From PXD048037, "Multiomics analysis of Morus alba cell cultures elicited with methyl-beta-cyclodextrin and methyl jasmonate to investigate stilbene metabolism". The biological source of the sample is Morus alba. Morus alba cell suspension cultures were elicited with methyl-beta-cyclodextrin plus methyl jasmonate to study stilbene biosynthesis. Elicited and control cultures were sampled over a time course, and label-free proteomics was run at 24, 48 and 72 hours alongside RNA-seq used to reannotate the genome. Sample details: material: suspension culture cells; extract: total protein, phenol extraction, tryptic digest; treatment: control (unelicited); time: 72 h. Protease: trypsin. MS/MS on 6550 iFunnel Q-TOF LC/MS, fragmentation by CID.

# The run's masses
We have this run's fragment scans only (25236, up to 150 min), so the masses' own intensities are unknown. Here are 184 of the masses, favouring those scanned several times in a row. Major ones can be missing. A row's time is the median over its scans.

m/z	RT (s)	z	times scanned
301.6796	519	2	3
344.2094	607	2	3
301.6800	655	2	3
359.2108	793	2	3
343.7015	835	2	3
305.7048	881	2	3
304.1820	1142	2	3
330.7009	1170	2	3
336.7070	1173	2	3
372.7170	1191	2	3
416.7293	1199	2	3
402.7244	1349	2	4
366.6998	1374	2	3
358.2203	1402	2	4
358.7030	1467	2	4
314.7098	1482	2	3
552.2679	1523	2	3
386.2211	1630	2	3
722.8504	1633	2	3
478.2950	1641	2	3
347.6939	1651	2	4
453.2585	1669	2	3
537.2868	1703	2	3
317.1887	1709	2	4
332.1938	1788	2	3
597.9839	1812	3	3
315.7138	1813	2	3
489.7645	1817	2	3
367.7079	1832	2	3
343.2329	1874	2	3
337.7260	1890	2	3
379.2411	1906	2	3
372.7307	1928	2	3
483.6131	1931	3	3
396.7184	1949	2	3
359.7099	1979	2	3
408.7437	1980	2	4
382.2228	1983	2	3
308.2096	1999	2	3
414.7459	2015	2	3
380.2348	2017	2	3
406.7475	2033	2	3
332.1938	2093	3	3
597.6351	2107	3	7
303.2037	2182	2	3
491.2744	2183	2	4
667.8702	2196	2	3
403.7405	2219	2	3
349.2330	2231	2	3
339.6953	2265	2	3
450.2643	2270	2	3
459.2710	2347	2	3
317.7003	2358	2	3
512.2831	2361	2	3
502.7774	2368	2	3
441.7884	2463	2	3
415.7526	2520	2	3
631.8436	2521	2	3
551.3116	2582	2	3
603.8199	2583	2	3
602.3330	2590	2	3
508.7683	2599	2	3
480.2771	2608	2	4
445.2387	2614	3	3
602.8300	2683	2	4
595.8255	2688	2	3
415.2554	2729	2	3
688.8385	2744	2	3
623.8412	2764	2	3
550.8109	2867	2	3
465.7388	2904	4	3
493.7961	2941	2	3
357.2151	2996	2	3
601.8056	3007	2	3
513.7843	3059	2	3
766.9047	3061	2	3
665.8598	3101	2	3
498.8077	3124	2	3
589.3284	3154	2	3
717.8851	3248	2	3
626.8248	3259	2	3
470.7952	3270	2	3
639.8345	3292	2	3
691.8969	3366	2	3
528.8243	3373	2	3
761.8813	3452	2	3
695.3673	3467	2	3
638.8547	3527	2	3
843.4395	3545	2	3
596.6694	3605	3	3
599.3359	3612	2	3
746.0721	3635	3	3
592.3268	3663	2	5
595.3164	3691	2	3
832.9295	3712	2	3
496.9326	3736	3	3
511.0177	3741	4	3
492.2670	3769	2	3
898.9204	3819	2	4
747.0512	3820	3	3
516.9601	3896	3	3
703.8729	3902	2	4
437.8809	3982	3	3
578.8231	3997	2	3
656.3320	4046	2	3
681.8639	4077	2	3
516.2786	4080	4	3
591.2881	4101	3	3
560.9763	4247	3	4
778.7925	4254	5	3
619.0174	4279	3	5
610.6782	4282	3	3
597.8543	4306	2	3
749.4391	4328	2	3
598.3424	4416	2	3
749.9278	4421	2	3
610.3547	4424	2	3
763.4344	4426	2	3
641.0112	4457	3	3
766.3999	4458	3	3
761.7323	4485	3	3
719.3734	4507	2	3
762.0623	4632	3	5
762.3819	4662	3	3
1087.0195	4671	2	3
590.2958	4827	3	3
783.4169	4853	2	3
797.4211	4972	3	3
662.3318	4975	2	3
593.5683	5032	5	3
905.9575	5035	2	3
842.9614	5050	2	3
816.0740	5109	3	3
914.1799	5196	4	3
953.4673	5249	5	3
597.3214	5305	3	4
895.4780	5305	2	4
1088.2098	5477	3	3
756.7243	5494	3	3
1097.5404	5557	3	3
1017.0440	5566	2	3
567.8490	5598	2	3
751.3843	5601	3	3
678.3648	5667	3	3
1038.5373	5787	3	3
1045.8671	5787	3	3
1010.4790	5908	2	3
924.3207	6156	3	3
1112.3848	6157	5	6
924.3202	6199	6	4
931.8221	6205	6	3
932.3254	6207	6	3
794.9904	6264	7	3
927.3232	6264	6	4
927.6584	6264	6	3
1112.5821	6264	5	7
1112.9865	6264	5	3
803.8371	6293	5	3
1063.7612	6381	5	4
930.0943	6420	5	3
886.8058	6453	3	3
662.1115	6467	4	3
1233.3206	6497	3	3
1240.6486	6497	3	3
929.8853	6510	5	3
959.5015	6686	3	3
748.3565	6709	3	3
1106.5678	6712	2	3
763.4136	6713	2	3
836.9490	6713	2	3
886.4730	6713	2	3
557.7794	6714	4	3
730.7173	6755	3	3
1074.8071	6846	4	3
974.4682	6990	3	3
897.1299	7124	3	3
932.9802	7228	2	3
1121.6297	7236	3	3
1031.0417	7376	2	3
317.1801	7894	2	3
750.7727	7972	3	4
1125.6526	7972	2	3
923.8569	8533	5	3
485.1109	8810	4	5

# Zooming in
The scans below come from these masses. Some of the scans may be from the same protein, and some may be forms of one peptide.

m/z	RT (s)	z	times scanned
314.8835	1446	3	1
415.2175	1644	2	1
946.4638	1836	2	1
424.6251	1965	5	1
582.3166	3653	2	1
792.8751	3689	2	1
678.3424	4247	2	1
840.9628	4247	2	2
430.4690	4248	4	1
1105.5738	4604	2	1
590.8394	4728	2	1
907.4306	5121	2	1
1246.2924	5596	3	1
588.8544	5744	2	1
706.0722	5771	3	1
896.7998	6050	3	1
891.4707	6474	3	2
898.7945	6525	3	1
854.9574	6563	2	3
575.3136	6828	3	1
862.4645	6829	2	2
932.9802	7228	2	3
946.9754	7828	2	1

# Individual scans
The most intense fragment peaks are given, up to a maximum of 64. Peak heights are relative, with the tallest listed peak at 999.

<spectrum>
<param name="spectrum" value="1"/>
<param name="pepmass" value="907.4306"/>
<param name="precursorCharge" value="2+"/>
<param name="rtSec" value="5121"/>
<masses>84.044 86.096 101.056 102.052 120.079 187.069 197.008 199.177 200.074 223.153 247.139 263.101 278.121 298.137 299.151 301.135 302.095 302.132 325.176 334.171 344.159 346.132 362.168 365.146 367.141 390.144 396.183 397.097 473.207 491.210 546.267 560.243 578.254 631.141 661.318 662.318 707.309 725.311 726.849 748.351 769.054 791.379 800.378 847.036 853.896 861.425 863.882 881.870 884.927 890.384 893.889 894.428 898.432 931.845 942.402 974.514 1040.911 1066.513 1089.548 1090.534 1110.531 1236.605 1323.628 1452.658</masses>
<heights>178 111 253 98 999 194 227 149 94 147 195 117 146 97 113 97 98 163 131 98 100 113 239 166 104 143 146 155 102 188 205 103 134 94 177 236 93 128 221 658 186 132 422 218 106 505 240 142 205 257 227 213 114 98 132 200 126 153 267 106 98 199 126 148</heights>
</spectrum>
First choice: VDFESFDILSDEEIR
Confidence: confident, 99%
From: Monothiol glutaredoxin-S17 (L484_014530, W9S710, Morus notabilis)
Ion assignments: [(120.079, "immonium F"), (748.351, "y6"), (861.425, "y7"), (800.378, "y13²⁺"), (1089.548, "y9"), (362.168, "b3"), (662.318, "y11²⁺"), (726.849, "y12²⁺"), (974.514, "y8"), (1236.605, "y10"), (491.210, "b4"), (84.044, "immonium E-H2O"), (661.318, "y5"), (1066.513, "b9"), (1452.658, "y12"), (578.254, "b5"), (791.379, "y13-H2O²⁺"), (725.311, "b6"), (1323.628, "y11"), (263.101, "internal DF"), (898.432, "p-H2O²⁺"), (86.096, "immonium L/I"), (560.243, "b5-H2O"), (473.207, "b4-H2O"), (344.159, "b3-H2O"), (334.171, "a3"), (707.309, "b6-H2O")]

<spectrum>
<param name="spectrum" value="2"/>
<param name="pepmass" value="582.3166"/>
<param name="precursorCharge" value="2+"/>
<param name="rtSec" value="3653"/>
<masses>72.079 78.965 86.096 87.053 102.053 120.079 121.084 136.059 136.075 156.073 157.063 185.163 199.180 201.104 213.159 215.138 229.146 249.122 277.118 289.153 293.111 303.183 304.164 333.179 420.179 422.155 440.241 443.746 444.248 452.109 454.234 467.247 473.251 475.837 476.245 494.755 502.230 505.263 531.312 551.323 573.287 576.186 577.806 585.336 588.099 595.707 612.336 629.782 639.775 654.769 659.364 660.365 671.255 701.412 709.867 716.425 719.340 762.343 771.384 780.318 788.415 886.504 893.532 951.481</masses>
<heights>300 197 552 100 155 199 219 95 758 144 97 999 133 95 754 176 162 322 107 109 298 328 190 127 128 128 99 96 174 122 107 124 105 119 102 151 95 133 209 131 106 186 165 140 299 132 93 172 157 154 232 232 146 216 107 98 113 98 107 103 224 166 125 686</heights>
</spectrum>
First choice: LVYEELLER
Confidence: probable, 95%
From: Pre-mRNA-processing factor 40-A-like protein (L484_000729, W9SF57, Morus notabilis)
Ion assignments: [(185.163, "a2"), (136.075, "immonium Y"), (213.159, "b2"), (951.481, "y7"), (86.096, "immonium L/I"), (72.079, "immonium V"), (659.364, "y5"), (788.415, "y6"), (304.164, "y2"), (505.263, "b4"), (422.155, "internal YEE"), (771.384, "y6-NH3"), (476.245, "y7²⁺")]

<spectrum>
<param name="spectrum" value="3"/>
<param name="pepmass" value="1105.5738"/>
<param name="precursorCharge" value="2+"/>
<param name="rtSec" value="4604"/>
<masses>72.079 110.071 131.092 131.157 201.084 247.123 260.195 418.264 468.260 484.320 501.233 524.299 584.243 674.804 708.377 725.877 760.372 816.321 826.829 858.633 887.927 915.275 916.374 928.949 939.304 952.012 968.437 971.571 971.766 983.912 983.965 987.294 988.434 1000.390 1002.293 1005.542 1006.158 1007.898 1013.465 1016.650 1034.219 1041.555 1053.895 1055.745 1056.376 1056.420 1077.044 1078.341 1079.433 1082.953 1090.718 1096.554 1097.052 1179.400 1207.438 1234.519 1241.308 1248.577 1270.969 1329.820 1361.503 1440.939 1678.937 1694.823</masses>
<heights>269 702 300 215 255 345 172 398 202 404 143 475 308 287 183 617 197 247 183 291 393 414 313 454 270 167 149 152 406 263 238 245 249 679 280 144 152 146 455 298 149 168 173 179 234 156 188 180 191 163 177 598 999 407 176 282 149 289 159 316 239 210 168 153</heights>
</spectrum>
First choice: no confident match

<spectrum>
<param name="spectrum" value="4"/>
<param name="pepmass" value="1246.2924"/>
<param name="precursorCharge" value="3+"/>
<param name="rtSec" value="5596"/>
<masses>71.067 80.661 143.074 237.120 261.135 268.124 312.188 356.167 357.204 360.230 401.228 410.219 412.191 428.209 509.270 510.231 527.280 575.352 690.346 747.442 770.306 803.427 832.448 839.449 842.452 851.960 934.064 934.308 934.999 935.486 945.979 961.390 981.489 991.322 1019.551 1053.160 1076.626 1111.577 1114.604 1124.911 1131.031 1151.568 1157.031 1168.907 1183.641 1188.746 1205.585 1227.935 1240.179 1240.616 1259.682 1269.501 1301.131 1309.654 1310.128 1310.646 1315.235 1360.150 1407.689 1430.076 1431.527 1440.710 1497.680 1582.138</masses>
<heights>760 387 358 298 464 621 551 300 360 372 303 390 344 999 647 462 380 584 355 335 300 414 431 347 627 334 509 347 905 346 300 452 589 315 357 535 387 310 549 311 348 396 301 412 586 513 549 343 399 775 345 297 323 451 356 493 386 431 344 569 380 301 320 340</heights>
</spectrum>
First choice: GSITSVQAIYVPADDLTDPAPATTFAHLDATTVLSR with a sodium ion in place of a proton (+21.982 Da); the site is not settled
Confidence: possible, 40%
From: ATP synthase subunit beta (L484_025862, W9R2H6, Morus notabilis), if the peptide is right
Ion assignments: [(428.209, "b5-H2O"), (934.999, "y18²⁺"), (1240.616, "p-NH3³⁺"), (842.452, "y16-NH3²⁺"), (1183.641, "y11"), (575.352, "y5"), (1309.654, "y25²⁺"), (527.280, "b6-H2O"), (839.449, "b9-H2O"), (747.442, "y7"), (1301.131, "y25-NH3²⁺"), (1440.710, "y27²⁺")]

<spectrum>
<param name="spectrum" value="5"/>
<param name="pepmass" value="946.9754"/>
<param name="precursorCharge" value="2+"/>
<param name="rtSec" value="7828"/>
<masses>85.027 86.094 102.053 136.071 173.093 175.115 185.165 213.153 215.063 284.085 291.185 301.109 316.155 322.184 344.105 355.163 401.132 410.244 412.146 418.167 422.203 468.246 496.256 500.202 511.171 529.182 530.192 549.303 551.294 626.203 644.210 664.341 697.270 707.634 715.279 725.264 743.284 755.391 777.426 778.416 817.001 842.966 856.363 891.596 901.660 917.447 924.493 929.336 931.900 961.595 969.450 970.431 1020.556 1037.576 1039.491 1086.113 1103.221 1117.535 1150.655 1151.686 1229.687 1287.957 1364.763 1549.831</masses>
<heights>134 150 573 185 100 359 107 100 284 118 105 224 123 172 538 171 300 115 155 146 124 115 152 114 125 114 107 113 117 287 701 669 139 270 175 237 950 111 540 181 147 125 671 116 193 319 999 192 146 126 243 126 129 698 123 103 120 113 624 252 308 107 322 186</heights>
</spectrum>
First choice: [Formyl]-DAEGQDVLLFIDNIFR
Confidence: probable, 85%
From: ATP synthase subunit beta (L484_025862, W9R2H6, Morus notabilis)
Ion assignments: [(924.493, "y7"), (743.284, "b7"), (644.210, "b6"), (1037.576, "y8"), (856.363, "b8"), (664.341, "y5"), (1150.655, "y9"), (777.426, "y6"), (344.105, "b3"), (175.115, "y1"), (1364.763, "y11"), (401.132, "b4"), (626.203, "b6-H2O"), (215.063, "b2"), (969.450, "b9"), (725.264, "b7-H2O"), (1549.831, "y13"), (322.184, "y2"), (86.094, "immonium L/I"), (1020.556, "y8-NH3"), (511.171, "b5-H2O"), (529.182, "b5")]

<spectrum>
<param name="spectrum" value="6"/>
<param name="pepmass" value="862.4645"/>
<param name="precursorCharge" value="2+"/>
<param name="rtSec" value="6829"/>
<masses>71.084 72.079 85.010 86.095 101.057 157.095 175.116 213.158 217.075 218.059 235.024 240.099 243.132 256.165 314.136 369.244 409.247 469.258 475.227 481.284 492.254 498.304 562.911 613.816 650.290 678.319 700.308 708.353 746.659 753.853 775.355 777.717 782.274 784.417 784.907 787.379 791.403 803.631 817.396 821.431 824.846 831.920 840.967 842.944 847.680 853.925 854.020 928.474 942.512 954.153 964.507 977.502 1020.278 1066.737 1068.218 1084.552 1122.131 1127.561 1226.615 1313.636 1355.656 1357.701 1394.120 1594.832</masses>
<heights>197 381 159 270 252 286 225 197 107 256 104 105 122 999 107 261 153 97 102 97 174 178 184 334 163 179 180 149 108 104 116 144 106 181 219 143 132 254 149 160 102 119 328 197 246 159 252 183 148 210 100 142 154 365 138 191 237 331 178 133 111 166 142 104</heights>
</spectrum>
First choice: [Carbamyl]-LVLEVAQHLGESMVR
Confidence: probable, 85%
From: ATP synthase subunit beta (L484_025862, W9R2H6, Morus notabilis)
Ion assignments: [(256.165, "b2"), (72.079, "immonium V"), (613.816, "y11²⁺"), (1127.561, "y10"), (157.095, "b1"), (86.095, "immonium L/I"), (369.244, "b3"), (175.116, "y1"), (928.474, "y8"), (784.417, "y14²⁺"), (678.319, "y6"), (1226.615, "y11"), (492.254, "y4"), (853.925, "p-NH3²⁺"), (791.403, "y7"), (1355.656, "y12"), (475.227, "y4-NH3")]

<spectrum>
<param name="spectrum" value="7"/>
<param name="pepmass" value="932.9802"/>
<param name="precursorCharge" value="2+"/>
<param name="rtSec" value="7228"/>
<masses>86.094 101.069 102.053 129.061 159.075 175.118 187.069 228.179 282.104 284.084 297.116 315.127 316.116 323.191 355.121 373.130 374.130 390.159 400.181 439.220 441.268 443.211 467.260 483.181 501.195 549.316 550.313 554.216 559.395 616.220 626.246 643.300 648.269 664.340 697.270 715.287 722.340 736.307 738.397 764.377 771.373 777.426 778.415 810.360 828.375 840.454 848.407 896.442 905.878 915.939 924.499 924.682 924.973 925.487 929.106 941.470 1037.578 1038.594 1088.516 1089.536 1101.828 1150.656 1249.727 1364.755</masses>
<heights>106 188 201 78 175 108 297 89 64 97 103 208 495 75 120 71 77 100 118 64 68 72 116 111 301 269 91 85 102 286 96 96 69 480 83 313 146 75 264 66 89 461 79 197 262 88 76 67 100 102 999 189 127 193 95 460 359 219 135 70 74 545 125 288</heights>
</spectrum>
Against scan 5, this peptide measures about 27.99 Da lighter. The peaks in common include scan 5's y1, y5, y6, y7, y8, y9 and y11. Shifted by that mass: that scan's b2 to 187.069, b3 to 316.116, b5 to 501.195, b6 to 616.220, b7 to 715.287.
First choice: DAEGQDVLLFIDNIFR
Confidence: confident, 99%
From: ATP synthase subunit beta (L484_025862, W9R2H6, Morus notabilis)
Ion assignments: [(924.499, "y7"), (1150.656, "y9"), (316.116, "b3"), (664.340, "y5"), (777.426, "y6"), (941.470, "b9"), (1037.578, "y8"), (715.287, "b7"), (501.195, "b5"), (187.069, "b2"), (1364.755, "y11"), (616.220, "b6"), (549.316, "y4"), (738.397, "y12-NH3²⁺"), (828.375, "b8"), (315.127, "internal EGQ"), (810.360, "b8-H2O"), (101.069, "immonium Q"), (159.075, "a2"), (1088.516, "b10"), (1249.727, "y10"), (355.121, "b4-H2O"), (400.181, "internal GQDV"), (483.181, "b5-H2O"), (175.118, "y1"), (86.094, "immonium L/I"), (297.116, "internal EGQ-H2O"), (697.270, "b7-H2O"), (373.130, "b4"), (441.268, "internal DVLL")]

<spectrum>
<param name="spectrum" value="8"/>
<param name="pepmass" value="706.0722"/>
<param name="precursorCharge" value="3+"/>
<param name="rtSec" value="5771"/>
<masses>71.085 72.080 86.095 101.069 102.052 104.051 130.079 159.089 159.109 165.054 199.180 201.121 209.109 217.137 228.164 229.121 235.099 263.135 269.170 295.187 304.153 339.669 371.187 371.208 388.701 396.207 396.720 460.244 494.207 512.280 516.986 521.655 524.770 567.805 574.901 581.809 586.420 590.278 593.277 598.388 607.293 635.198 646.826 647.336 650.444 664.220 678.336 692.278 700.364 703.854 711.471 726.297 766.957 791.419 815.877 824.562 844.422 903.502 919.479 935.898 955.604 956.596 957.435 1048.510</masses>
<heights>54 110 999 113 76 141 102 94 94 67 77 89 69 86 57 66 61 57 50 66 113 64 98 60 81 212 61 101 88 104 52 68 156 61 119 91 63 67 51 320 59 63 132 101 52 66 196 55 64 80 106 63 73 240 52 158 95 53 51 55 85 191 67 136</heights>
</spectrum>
First choice: HAGNNLAIQEIMILPIGAIK
Confidence: confident, 99%
From: phosphopyruvate hydratase (L484_022084, W9SDX6, Morus notabilis)
Ion assignments: [(86.095, "immonium L/I"), (598.388, "y6"), (791.419, "b8"), (396.207, "b8²⁺"), (678.336, "b7"), (824.562, "y8"), (524.770, "b10²⁺"), (104.051, "immonium M"), (1048.510, "b10"), (646.826, "b12²⁺"), (304.153, "b6²⁺"), (711.471, "y7"), (460.244, "b9²⁺"), (494.207, "b5"), (955.604, "y9"), (590.278, "b6-NH3"), (339.669, "b7²⁺"), (607.293, "b6"), (919.479, "b9")]

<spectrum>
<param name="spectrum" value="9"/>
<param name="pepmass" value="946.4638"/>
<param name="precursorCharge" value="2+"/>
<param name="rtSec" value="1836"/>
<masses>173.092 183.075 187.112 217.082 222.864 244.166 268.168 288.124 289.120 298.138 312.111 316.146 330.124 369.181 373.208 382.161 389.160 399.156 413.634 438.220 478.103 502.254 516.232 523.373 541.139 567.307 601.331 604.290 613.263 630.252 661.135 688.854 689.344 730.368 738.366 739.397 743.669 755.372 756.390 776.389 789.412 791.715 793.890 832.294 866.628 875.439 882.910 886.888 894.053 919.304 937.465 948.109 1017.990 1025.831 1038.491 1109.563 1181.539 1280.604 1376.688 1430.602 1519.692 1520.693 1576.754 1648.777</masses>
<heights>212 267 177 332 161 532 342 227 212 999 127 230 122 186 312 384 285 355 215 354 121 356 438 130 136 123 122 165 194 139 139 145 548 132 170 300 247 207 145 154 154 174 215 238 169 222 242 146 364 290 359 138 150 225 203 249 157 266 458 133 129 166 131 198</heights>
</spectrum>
First choice: VSEAQ[Deamidated]PVAAYHHVEEPK
Confidence: confident, 98%
From: Dehydrin ERD10 (L484_011671, W9RF95, Morus notabilis)
Ion assignments: [(298.138, "b3-H2O"), (244.166, "y2"), (1376.688, "y12"), (516.232, "b5"), (937.465, "p-H2O²⁺"), (502.254, "y4"), (373.208, "y3"), (316.146, "b3"), (875.439, "y7"), (1038.491, "y8"), (1648.777, "b15"), (369.181, "b4-H2O"), (738.366, "y6"), (1520.693, "b14 isotope"), (688.854, "y12²⁺"), (1576.754, "y14"), (1519.692, "b14"), (601.331, "y5")]

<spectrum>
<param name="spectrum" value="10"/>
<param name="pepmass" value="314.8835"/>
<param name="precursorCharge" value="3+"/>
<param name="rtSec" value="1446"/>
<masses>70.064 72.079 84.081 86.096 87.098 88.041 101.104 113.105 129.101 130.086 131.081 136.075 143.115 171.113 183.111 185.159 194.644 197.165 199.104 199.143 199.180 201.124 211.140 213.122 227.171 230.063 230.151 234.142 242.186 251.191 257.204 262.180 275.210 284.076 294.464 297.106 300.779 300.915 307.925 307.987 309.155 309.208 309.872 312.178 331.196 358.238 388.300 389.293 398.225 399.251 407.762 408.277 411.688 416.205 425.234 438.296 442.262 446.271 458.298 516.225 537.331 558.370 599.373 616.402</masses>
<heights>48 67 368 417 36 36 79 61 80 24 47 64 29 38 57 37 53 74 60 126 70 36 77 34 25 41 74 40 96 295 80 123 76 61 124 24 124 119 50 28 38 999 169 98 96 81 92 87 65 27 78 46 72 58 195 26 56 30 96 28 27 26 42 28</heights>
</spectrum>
First choice: KVVDILKK
Confidence: probable, 90%
From: Monothiol glutaredoxin-S17 (L484_014530, W9S710, Morus notabilis)
Ion assignments: [(309.208, "p-NH3³⁺"), (86.096, "immonium L/I"), (84.081, "immonium K-NH3"), (251.191, "y4²⁺"), (425.234, "b4-NH3"), (199.143, "internal VV"), (242.186, "internal LK"), (358.238, "y6²⁺"), (129.101, "y1-H2O"), (275.210, "y2"), (72.079, "immonium V"), (442.262, "b4"), (599.373, "y5-NH3"), (87.098, "immonium L/I isotope"), (88.041, "immonium D"), (213.122, "b4-NH3²⁺"), (616.402, "y5"), (130.086, "y1-NH3")]

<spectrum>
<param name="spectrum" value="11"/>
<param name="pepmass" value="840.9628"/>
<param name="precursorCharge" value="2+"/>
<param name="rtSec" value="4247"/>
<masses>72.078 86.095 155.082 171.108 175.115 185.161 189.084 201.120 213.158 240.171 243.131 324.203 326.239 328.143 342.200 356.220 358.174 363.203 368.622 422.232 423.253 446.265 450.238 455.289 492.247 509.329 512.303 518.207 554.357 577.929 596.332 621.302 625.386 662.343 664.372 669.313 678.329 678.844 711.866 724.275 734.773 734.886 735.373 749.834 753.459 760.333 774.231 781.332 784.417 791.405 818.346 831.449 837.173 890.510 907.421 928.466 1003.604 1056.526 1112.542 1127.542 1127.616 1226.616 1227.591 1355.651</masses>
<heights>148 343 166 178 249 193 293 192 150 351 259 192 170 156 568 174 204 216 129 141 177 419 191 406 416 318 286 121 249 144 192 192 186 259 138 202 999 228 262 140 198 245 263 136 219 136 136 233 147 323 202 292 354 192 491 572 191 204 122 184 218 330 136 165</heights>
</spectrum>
Compared with scan 6, this peptide measures about 43.00 Da lighter. Recurring here: that scan's y6, y7, y8, y10, y11, y12 and y14²⁺. Shifted by that mass: scan 6's b2 to 213.158, b3 to 326.239.
First choice: LVLEVAQHLGESMVR
Confidence: confident, 99%
From: ATP synthase subunit beta (L484_025862, W9R2H6, Morus notabilis)
Ion assignments: [(678.329, "y6"), (928.466, "y8"), (342.200, "internal VLE"), (455.289, "b4"), (86.095, "immonium L/I"), (1226.616, "y11"), (791.405, "y7"), (554.357, "b5"), (734.886, "y13²⁺"), (753.459, "b7"), (1056.526, "y9"), (185.161, "a2"), (621.302, "y5"), (890.510, "b8"), (1003.604, "b9"), (625.386, "b6"), (1127.542, "y10"), (326.239, "b3"), (1355.651, "y12"), (213.158, "b2"), (72.078, "immonium V"), (784.417, "y14²⁺")]

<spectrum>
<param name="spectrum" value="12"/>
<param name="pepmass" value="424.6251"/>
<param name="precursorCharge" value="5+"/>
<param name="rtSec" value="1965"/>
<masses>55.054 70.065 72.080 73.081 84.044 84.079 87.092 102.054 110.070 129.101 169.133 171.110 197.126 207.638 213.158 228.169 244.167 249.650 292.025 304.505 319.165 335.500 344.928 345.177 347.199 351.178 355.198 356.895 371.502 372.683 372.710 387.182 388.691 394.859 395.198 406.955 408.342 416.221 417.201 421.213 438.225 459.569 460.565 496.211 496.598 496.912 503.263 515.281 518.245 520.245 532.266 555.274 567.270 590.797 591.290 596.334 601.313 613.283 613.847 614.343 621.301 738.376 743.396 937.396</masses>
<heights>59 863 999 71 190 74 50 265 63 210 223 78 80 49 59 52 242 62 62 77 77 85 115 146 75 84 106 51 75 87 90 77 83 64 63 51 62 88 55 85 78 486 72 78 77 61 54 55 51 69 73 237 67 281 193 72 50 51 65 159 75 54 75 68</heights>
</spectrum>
First choice: VKVSEAQPVAAYHHVEEPK at M+1
Confidence: likely, 70%
Close rivals: VKVSEAQ[Deamidated]PVAAYHHVEEPK (unlikely, 25%)
From: Dehydrin ERD10 (L484_011671, W9RF95, Morus notabilis)
Ion assignments for the leading candidate: [(72.080, "immonium V"), (70.065, "immonium P"), (459.569, "y12³⁺"), (590.797, "y10²⁺"), (102.054, "immonium E"), (244.167, "y2"), (555.274, "y9²⁺"), (169.133, "internal PV-CO"), (129.101, "y1-H2O"), (84.044, "immonium E-H2O"), (614.343, "b6"), (355.198, "y3-H2O"), (197.126, "internal PV"), (438.225, "y7²⁺"), (84.079, "immonium K-NH3"), (596.334, "b6-H2O"), (110.070, "immonium H"), (738.376, "y6"), (228.169, "b2"), (601.313, "y5"), (207.638, "b4²⁺")]

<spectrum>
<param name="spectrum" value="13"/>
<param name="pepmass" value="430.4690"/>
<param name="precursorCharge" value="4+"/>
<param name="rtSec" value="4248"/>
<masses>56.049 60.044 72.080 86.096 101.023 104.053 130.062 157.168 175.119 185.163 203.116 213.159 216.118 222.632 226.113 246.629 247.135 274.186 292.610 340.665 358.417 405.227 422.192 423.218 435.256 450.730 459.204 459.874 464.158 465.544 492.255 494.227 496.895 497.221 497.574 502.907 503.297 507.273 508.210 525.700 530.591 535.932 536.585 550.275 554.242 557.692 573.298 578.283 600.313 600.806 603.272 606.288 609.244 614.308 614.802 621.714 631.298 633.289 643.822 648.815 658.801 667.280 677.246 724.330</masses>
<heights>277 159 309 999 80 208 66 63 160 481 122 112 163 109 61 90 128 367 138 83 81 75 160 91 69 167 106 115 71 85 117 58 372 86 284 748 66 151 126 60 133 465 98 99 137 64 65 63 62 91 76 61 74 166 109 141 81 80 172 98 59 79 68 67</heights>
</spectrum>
First choice: unidentified

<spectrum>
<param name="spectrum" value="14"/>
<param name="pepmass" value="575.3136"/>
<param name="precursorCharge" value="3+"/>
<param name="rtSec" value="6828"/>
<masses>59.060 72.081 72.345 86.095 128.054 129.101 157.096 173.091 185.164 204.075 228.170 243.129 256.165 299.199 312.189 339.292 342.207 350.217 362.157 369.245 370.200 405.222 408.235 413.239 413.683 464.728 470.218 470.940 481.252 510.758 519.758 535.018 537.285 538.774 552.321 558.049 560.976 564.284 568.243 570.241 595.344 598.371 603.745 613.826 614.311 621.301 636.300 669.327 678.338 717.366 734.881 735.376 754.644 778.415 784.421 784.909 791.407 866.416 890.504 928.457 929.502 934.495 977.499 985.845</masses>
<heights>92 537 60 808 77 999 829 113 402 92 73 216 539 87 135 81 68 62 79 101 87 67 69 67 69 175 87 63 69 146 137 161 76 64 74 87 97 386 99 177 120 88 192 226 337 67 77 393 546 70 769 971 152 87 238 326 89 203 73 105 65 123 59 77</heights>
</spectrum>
The same neutral mass as scan 6, in a different charge state and at about the same time. Recurring here: scan 6's b1, b2, b3, y7, y8, y11²⁺ and y14²⁺.
First choice: [Carbamyl]-LVLEVAQHLGESMVR
Confidence: probable, 85%
From: ATP synthase subunit beta (L484_025862, W9R2H6, Morus notabilis)
Ion assignments: [(129.101, "a1"), (735.376, "y13²⁺ isotope"), (157.096, "b1"), (86.095, "immonium L/I"), (734.881, "y13²⁺"), (678.338, "y12²⁺"), (256.165, "b2"), (72.081, "immonium V"), (669.327, "y12-H2O²⁺"), (564.284, "y10²⁺"), (784.421, "y14²⁺"), (613.826, "y11²⁺"), (464.728, "y8²⁺"), (519.758, "y9-H2O²⁺"), (928.457, "y8"), (369.245, "b3"), (791.407, "y7"), (552.321, "b10²⁺"), (228.170, "a2"), (717.366, "b13-NH3²⁺"), (405.222, "y3"), (413.239, "internal LEVA"), (621.301, "y5")]

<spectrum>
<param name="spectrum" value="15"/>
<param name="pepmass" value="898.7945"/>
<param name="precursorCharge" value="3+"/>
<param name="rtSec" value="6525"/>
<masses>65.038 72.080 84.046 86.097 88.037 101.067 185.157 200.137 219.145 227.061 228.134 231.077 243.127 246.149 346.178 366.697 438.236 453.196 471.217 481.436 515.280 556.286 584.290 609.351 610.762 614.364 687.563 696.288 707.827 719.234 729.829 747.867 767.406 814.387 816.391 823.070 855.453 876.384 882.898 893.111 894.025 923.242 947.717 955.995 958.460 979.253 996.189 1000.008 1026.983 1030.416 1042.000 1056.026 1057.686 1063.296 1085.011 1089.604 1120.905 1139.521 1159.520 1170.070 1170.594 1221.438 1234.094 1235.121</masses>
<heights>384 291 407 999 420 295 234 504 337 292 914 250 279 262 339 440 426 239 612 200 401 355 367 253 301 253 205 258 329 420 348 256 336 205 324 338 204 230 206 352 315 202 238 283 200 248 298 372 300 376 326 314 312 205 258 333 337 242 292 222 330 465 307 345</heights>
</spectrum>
First choice: NLQDIIAILGMDELSEDDKLTVAR and a sodium ion in place of a proton (+21.982 Da), position not fixed by the fragments
Confidence: unlikely, 35%
From: ATP synthase subunit beta (L484_025862, W9R2H6, Morus notabilis), if the peptide is right
Ion assignments: [(86.097, "immonium L/I"), (228.134, "b2"), (471.217, "b4"), (200.137, "a2"), (893.111, "p-NH3³⁺"), (1056.026, "y19²⁺"), (72.080, "immonium V"), (747.867, "y13-H2O²⁺"), (1170.070, "y21²⁺")]

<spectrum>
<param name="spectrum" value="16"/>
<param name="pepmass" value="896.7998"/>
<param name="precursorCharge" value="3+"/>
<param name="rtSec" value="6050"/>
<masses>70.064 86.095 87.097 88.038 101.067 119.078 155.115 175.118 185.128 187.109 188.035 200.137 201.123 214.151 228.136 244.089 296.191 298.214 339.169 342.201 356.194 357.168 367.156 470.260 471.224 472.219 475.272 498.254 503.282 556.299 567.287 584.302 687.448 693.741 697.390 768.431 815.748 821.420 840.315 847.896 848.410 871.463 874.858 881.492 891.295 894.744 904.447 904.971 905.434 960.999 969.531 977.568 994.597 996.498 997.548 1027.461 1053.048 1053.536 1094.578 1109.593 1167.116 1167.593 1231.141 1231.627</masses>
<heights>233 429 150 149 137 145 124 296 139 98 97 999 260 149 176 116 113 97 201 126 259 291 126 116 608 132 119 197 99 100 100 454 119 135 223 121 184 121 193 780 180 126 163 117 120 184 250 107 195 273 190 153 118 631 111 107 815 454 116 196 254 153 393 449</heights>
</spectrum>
First choice: NLQDIIAILGM[Oxidation]DELSEDDKLTVAR
Confidence: probable, 90%
From: ATP synthase subunit beta (L484_025862, W9R2H6, Morus notabilis)
Ion assignments: [(200.137, "a2"), (1053.048, "y19²⁺"), (847.896, "y15²⁺"), (996.498, "y18²⁺"), (471.224, "b4"), (584.302, "b5"), (86.095, "immonium L/I"), (1231.141, "y22²⁺"), (175.118, "y1"), (960.999, "y17²⁺"), (201.123, "internal LS"), (356.194, "b3"), (1167.116, "y21²⁺"), (904.447, "y16²⁺"), (697.390, "b6"), (339.169, "b3-NH3"), (1109.593, "y20²⁺"), (228.136, "b2"), (977.568, "b9-NH3"), (88.038, "immonium D"), (185.128, "internal IA"), (342.201, "internal DII"), (768.431, "b7"), (687.448, "y6"), (994.597, "b9"), (881.492, "b8"), (470.260, "internal LQDI"), (567.287, "y10²⁺"), (298.214, "internal IIA")]

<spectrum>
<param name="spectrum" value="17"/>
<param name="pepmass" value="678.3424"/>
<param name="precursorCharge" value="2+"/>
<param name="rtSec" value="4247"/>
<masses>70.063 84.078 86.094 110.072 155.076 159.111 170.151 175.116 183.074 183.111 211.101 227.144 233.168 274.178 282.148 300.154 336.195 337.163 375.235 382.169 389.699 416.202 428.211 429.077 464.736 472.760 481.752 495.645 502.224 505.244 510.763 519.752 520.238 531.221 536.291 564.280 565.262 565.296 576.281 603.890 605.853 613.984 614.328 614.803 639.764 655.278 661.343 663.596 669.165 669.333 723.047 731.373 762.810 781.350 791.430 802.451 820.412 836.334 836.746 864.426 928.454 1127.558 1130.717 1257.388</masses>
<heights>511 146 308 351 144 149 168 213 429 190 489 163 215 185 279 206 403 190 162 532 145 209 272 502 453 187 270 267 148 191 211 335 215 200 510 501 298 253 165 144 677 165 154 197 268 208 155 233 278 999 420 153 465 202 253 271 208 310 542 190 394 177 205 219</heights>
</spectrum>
Compared with scan 11, the neutral mass is about 325.24 Da lighter. The peaks in common include scan 11's y8 and y10. Moved by the same mass: scan 11's b6 to 300.154 (b3 here), b7 to 428.211 (b4 here), b8 to 565.262 (b5 here).
First choice: EVAQHLGESMVR
Confidence: confident, 98%
From: ATP synthase subunit beta (L484_025862, W9R2H6, Morus notabilis)
Ion assignments: [(669.333, "p-H2O²⁺"), (564.280, "y10²⁺"), (464.736, "y8²⁺"), (928.454, "y8"), (110.072, "immonium H"), (519.752, "y9-H2O²⁺"), (86.094, "immonium L/I"), (565.262, "b5"), (282.148, "b3-H2O"), (428.211, "b4"), (175.116, "y1"), (300.154, "b3"), (864.426, "b8"), (1127.558, "y10"), (661.343, "b6-NH3")]

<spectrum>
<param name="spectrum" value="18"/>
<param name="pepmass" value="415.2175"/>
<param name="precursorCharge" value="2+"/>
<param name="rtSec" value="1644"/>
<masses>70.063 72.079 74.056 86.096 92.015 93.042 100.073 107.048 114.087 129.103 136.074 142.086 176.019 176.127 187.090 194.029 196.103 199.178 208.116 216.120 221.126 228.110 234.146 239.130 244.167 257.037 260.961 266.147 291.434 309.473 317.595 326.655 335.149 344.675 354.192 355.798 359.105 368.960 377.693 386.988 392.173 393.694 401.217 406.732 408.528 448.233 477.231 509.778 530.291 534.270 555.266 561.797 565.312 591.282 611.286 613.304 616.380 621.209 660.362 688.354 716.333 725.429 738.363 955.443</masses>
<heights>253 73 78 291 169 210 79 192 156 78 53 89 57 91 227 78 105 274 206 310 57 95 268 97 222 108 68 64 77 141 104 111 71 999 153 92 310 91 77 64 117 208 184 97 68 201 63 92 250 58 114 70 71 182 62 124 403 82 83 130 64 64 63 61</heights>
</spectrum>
First choice: [Formyl]-LPGYHSK
Confidence: probable, 85%
From: Dehydrin ERD10 (L484_011671, W9RF95, Morus notabilis)
Ion assignments: [(344.675, "y6²⁺"), (86.096, "immonium L/I"), (234.146, "y2"), (70.063, "immonium P"), (591.282, "y5"), (688.354, "y6"), (142.086, "b1"), (129.103, "y1-H2O"), (534.270, "y4"), (221.126, "b2-H2O"), (136.074, "immonium Y")]

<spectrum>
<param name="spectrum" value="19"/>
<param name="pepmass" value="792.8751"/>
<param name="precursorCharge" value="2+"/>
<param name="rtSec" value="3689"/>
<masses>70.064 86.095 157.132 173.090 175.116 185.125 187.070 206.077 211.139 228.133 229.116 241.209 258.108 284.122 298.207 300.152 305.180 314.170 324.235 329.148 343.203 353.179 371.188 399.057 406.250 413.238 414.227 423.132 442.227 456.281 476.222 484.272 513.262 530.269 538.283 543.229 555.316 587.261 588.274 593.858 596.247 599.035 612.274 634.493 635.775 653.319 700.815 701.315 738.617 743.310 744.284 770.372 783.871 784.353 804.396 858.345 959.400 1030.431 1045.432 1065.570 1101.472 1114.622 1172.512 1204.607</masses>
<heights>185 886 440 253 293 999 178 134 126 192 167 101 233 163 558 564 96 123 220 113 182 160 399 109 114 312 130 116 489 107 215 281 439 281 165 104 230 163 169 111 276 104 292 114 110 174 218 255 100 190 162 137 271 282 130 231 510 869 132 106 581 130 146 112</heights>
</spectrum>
First choice: IAIDAAATDFC[Carbamidomethyl]MGTK
Confidence: confident, 99%
From: phosphopyruvate hydratase (L484_022084, W9SDX6, Morus notabilis)
Ion assignments: [(185.125, "b2"), (86.095, "immonium L/I"), (1030.431, "y9"), (1101.472, "y10"), (300.152, "internal AID"), (298.207, "b3"), (959.400, "y8"), (157.132, "a2"), (371.188, "internal AIDA"), (413.238, "b4"), (784.353, "p-NH3²⁺"), (484.272, "b5"), (596.247, "y5"), (783.871, "p-H2O²⁺"), (701.315, "y13²⁺ isotope"), (173.090, "internal AT"), (258.108, "internal DAA"), (858.345, "y7"), (555.316, "b6"), (700.815, "y13²⁺"), (743.310, "y6"), (187.070, "internal DA"), (229.116, "internal ID"), (1172.512, "y11"), (423.132, "internal DFC[Carbamidomethyl]"), (456.281, "a5"), (305.180, "y3")]

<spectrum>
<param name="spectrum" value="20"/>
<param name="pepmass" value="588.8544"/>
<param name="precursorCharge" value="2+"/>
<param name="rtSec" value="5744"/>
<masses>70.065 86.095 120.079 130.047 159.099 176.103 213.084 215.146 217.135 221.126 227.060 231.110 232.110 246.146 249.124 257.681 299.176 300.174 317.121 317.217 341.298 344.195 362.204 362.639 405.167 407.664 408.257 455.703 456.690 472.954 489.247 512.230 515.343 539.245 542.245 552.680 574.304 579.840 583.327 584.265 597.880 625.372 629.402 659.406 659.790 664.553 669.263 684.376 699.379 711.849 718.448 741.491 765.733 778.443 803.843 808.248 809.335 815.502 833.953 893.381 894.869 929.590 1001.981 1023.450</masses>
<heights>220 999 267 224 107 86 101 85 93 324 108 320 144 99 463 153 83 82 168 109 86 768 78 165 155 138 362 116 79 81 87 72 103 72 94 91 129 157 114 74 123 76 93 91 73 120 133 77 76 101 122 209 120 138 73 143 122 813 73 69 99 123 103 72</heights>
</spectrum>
First choice: FTLPPFLTLK
Confidence: probable, 90%
From: (S)-2-hydroxy-acid oxidase (L484_021638, W9SH54, Morus notabilis)
Ion assignments: [(86.095, "immonium L/I"), (815.502, "y7"), (344.195, "b3-H2O"), (249.124, "b2"), (408.257, "y7²⁺"), (221.126, "a2"), (231.110, "b2-H2O"), (120.079, "immonium F"), (70.065, "immonium P"), (718.448, "y6"), (362.204, "b3")]

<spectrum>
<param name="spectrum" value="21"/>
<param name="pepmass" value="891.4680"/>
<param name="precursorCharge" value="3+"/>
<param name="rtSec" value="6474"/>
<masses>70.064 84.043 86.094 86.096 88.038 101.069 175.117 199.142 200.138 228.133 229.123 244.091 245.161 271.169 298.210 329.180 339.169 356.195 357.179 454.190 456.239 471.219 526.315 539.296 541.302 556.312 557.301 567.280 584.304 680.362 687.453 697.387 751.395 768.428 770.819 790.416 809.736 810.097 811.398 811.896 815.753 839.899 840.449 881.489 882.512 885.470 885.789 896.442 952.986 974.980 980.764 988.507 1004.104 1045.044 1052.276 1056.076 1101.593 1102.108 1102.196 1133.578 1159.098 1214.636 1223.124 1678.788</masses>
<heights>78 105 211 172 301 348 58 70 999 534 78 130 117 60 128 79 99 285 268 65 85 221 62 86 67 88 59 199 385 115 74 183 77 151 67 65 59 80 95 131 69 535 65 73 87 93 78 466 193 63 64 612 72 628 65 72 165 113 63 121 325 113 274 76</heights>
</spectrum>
Relative to scan 16, the neutral mass is about 16.00 Da lighter. The peaks in common include that scan's b2, b3, b4, b5, b6, b7, y1 and y6. Shifted by that mass, divided by the ion's charge: scan 16's y15²⁺ to 839.899, y16²⁺ to 896.442, y17²⁺ to 952.986, y18²⁺ to 988.507, y19²⁺ to 1045.044.
First choice: NLQDIIAILGMDELSEDDKLTVAR
Confidence: confident, 99%
From: ATP synthase subunit beta (L484_025862, W9R2H6, Morus notabilis)
Ion assignments: [(200.138, "a2"), (1045.044, "y19²⁺"), (988.507, "y18²⁺"), (839.899, "y15²⁺"), (228.133, "b2"), (896.442, "y16²⁺"), (584.304, "b5"), (1159.098, "y21²⁺"), (88.038, "immonium D"), (356.195, "b3"), (1223.124, "y22²⁺"), (357.179, "internal LQD"), (471.219, "b4"), (567.280, "b5-NH3"), (952.986, "y17²⁺"), (697.387, "b6"), (86.096, "immonium L/I"), (1101.593, "y20²⁺"), (768.428, "b7"), (811.896, "y14²⁺ isotope"), (244.091, "internal QD"), (298.210, "internal IIA"), (1133.578, "y10"), (680.362, "b6-NH3"), (1214.636, "y22-NH3²⁺"), (84.043, "immonium E-H2O"), (339.169, "b3-NH3"), (811.398, "y14²⁺"), (885.470, "p-H2O³⁺"), (556.312, "a5"), (885.789, "p-NH3³⁺"), (751.395, "b7-NH3"), (1678.788, "y15"), (687.453, "y6"), (815.753, "y22³⁺"), (454.190, "b4-NH3"), (175.117, "y1")]

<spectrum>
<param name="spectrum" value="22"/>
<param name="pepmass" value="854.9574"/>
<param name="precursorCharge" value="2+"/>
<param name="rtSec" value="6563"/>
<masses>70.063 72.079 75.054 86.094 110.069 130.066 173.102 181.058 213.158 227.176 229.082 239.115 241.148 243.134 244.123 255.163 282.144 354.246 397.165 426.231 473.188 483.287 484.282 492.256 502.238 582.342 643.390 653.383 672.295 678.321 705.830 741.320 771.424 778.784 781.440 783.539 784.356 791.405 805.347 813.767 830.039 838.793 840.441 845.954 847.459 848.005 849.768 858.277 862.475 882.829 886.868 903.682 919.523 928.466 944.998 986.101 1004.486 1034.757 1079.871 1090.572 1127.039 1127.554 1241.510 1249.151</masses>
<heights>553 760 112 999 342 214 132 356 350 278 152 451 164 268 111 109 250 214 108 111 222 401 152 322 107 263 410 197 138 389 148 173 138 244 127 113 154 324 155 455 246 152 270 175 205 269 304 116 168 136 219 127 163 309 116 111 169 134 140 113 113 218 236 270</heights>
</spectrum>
Compared with scan 11, the neutral mass is about 27.99 Da heavier. Shared peaks include scan 11's y6, y7, y8 and y10. Moved by the same mass: scan 11's b5 to 582.342, b6 to 653.383, b7 to 781.440.
First choice: [Formyl]-LVLEVAQHLGESMVR
Confidence: likely, 75%
From: ATP synthase subunit beta (L484_025862, W9R2H6, Morus notabilis), if the peptide is right
Ion assignments: [(86.094, "immonium L/I"), (72.079, "immonium V"), (678.321, "y6"), (213.158, "a2"), (110.069, "immonium H"), (791.405, "y7"), (492.256, "y4"), (928.466, "y8"), (582.342, "b5"), (1127.554, "y10"), (653.383, "b6"), (845.954, "p-H2O²⁺"), (781.440, "b7")]

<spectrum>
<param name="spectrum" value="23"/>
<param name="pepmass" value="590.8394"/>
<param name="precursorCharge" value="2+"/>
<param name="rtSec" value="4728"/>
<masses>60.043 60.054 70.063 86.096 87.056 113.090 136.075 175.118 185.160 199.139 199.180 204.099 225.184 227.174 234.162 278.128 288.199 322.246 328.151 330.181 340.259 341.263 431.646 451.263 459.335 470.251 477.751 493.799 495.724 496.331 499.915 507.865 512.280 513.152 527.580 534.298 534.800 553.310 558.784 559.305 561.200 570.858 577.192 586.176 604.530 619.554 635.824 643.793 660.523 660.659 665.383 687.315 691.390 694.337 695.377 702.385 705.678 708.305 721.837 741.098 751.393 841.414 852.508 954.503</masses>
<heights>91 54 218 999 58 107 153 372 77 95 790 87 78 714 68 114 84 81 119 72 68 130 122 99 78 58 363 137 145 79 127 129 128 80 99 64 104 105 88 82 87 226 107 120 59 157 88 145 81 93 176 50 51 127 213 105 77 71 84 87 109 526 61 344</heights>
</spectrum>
First choice: LLIFQDYIR
Confidence: confident, 99%
From: Pre-mRNA-processing factor 40-A-like protein (L484_000729, W9SF57, Morus notabilis)
Ion assignments: [(86.096, "immonium L/I"), (199.180, "a2"), (227.174, "b2"), (841.414, "y6"), (175.118, "y1"), (477.751, "y7²⁺"), (954.503, "y7"), (136.075, "immonium Y"), (694.337, "y5"), (451.263, "y3"), (288.199, "y2"), (322.246, "b3-H2O"), (340.259, "b3"), (534.298, "y8²⁺")]

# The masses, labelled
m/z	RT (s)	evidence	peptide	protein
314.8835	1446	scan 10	KVVDILKK	Monothiol glutaredoxin-S17 (W9S710)
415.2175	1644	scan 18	[Formyl]-LPGYHSK	Dehydrin ERD10 (W9RF95)
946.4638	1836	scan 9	VSEAQ[Deamidated]PVAAYHHVEEPK	Dehydrin ERD10 (W9RF95)
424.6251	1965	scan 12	VKVSEAQPVAAYHHVEEPK at M+1 (uncertain)	Dehydrin ERD10 (W9RF95)
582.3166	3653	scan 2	LVYEELLER	Pre-mRNA-processing factor 40-A-like protein (W9SF57)
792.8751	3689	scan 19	IAIDAAATDFC[Carbamidomethyl]MGTK	phosphopyruvate hydratase (W9SDX6)
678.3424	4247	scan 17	EVAQHLGESMVR	ATP synthase subunit beta (W9R2H6)
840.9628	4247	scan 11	LVLEVAQHLGESMVR	ATP synthase subunit beta (W9R2H6)
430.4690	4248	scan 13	unlabelled	-
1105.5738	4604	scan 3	unlabelled	-
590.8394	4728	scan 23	LLIFQDYIR	Pre-mRNA-processing factor 40-A-like protein (W9SF57)
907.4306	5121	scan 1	VDFESFDILSDEEIR	Monothiol glutaredoxin-S17 (W9S710)
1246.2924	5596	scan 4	GSITSVQAIYVPADDLTDPAPATTFAHLDATTVLSR, carrying a sodium ion in place of a proton (+21.982 Da) at an undetermined site (only a guess)	ATP synthase subunit beta (W9R2H6), if the peptide is right
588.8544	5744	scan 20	FTLPPFLTLK	(S)-2-hydroxy-acid oxidase (W9SH54)
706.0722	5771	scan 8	HAGNNLAIQEIMILPIGAIK	phosphopyruvate hydratase (W9SDX6)
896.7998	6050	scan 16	NLQDIIAILGM[Oxidation]DELSEDDKLTVAR	ATP synthase subunit beta (W9R2H6)
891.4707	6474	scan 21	NLQDIIAILGMDELSEDDKLTVAR	ATP synthase subunit beta (W9R2H6)
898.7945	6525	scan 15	NLQDIIAILGMDELSEDDKLTVAR with a sodium ion in place of a proton (+21.982 Da); the site is not settled (only a guess)	ATP synthase subunit beta (W9R2H6), if the peptide is right
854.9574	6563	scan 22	[Formyl]-LVLEVAQHLGESMVR (uncertain)	ATP synthase subunit beta (W9R2H6), if the peptide is right
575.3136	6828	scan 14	[Carbamyl]-LVLEVAQHLGESMVR	ATP synthase subunit beta (W9R2H6)
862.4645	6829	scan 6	[Carbamyl]-LVLEVAQHLGESMVR	ATP synthase subunit beta (W9R2H6)
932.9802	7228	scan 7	DAEGQDVLLFIDNIFR	ATP synthase subunit beta (W9R2H6)
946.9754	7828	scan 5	[Formyl]-DAEGQDVLLFIDNIFR	ATP synthase subunit beta (W9R2H6)

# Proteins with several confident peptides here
- Scans 1 and 10: 2 peptides of Monothiol glutaredoxin-S17 (L484_014530, W9S710, Morus notabilis). These scans cover residues 187-194 and 330-344 of its 494 residues.
- Scans 2 and 23: 2 peptides of Pre-mRNA-processing factor 40-A-like protein (L484_000729, W9SF57, Morus notabilis). These scans cover residues 615-623 and 757-765 of its 994 residues.
- Scans 5, 6, 7, 11, 14, 16, 17 and 21: 4 peptides of ATP synthase subunit beta (L484_025862, W9R2H6, Morus notabilis). These scans cover residues 119-133, 321-336 and 459-482 of its 555 residues. Scans 4, 15 and 22 may belong here too.
- Scans 8 and 19: 2 peptides of phosphopyruvate hydratase (L484_022084, W9SDX6, Morus notabilis). These scans cover residues 200-219 and 289-303 of its 478 residues.
- Scans 9, 12 and 18: 3 peptides of Dehydrin ERD10 (L484_011671, W9RF95, Morus notabilis). These scans cover residues 68-86 and 230-236 of its 252 residues.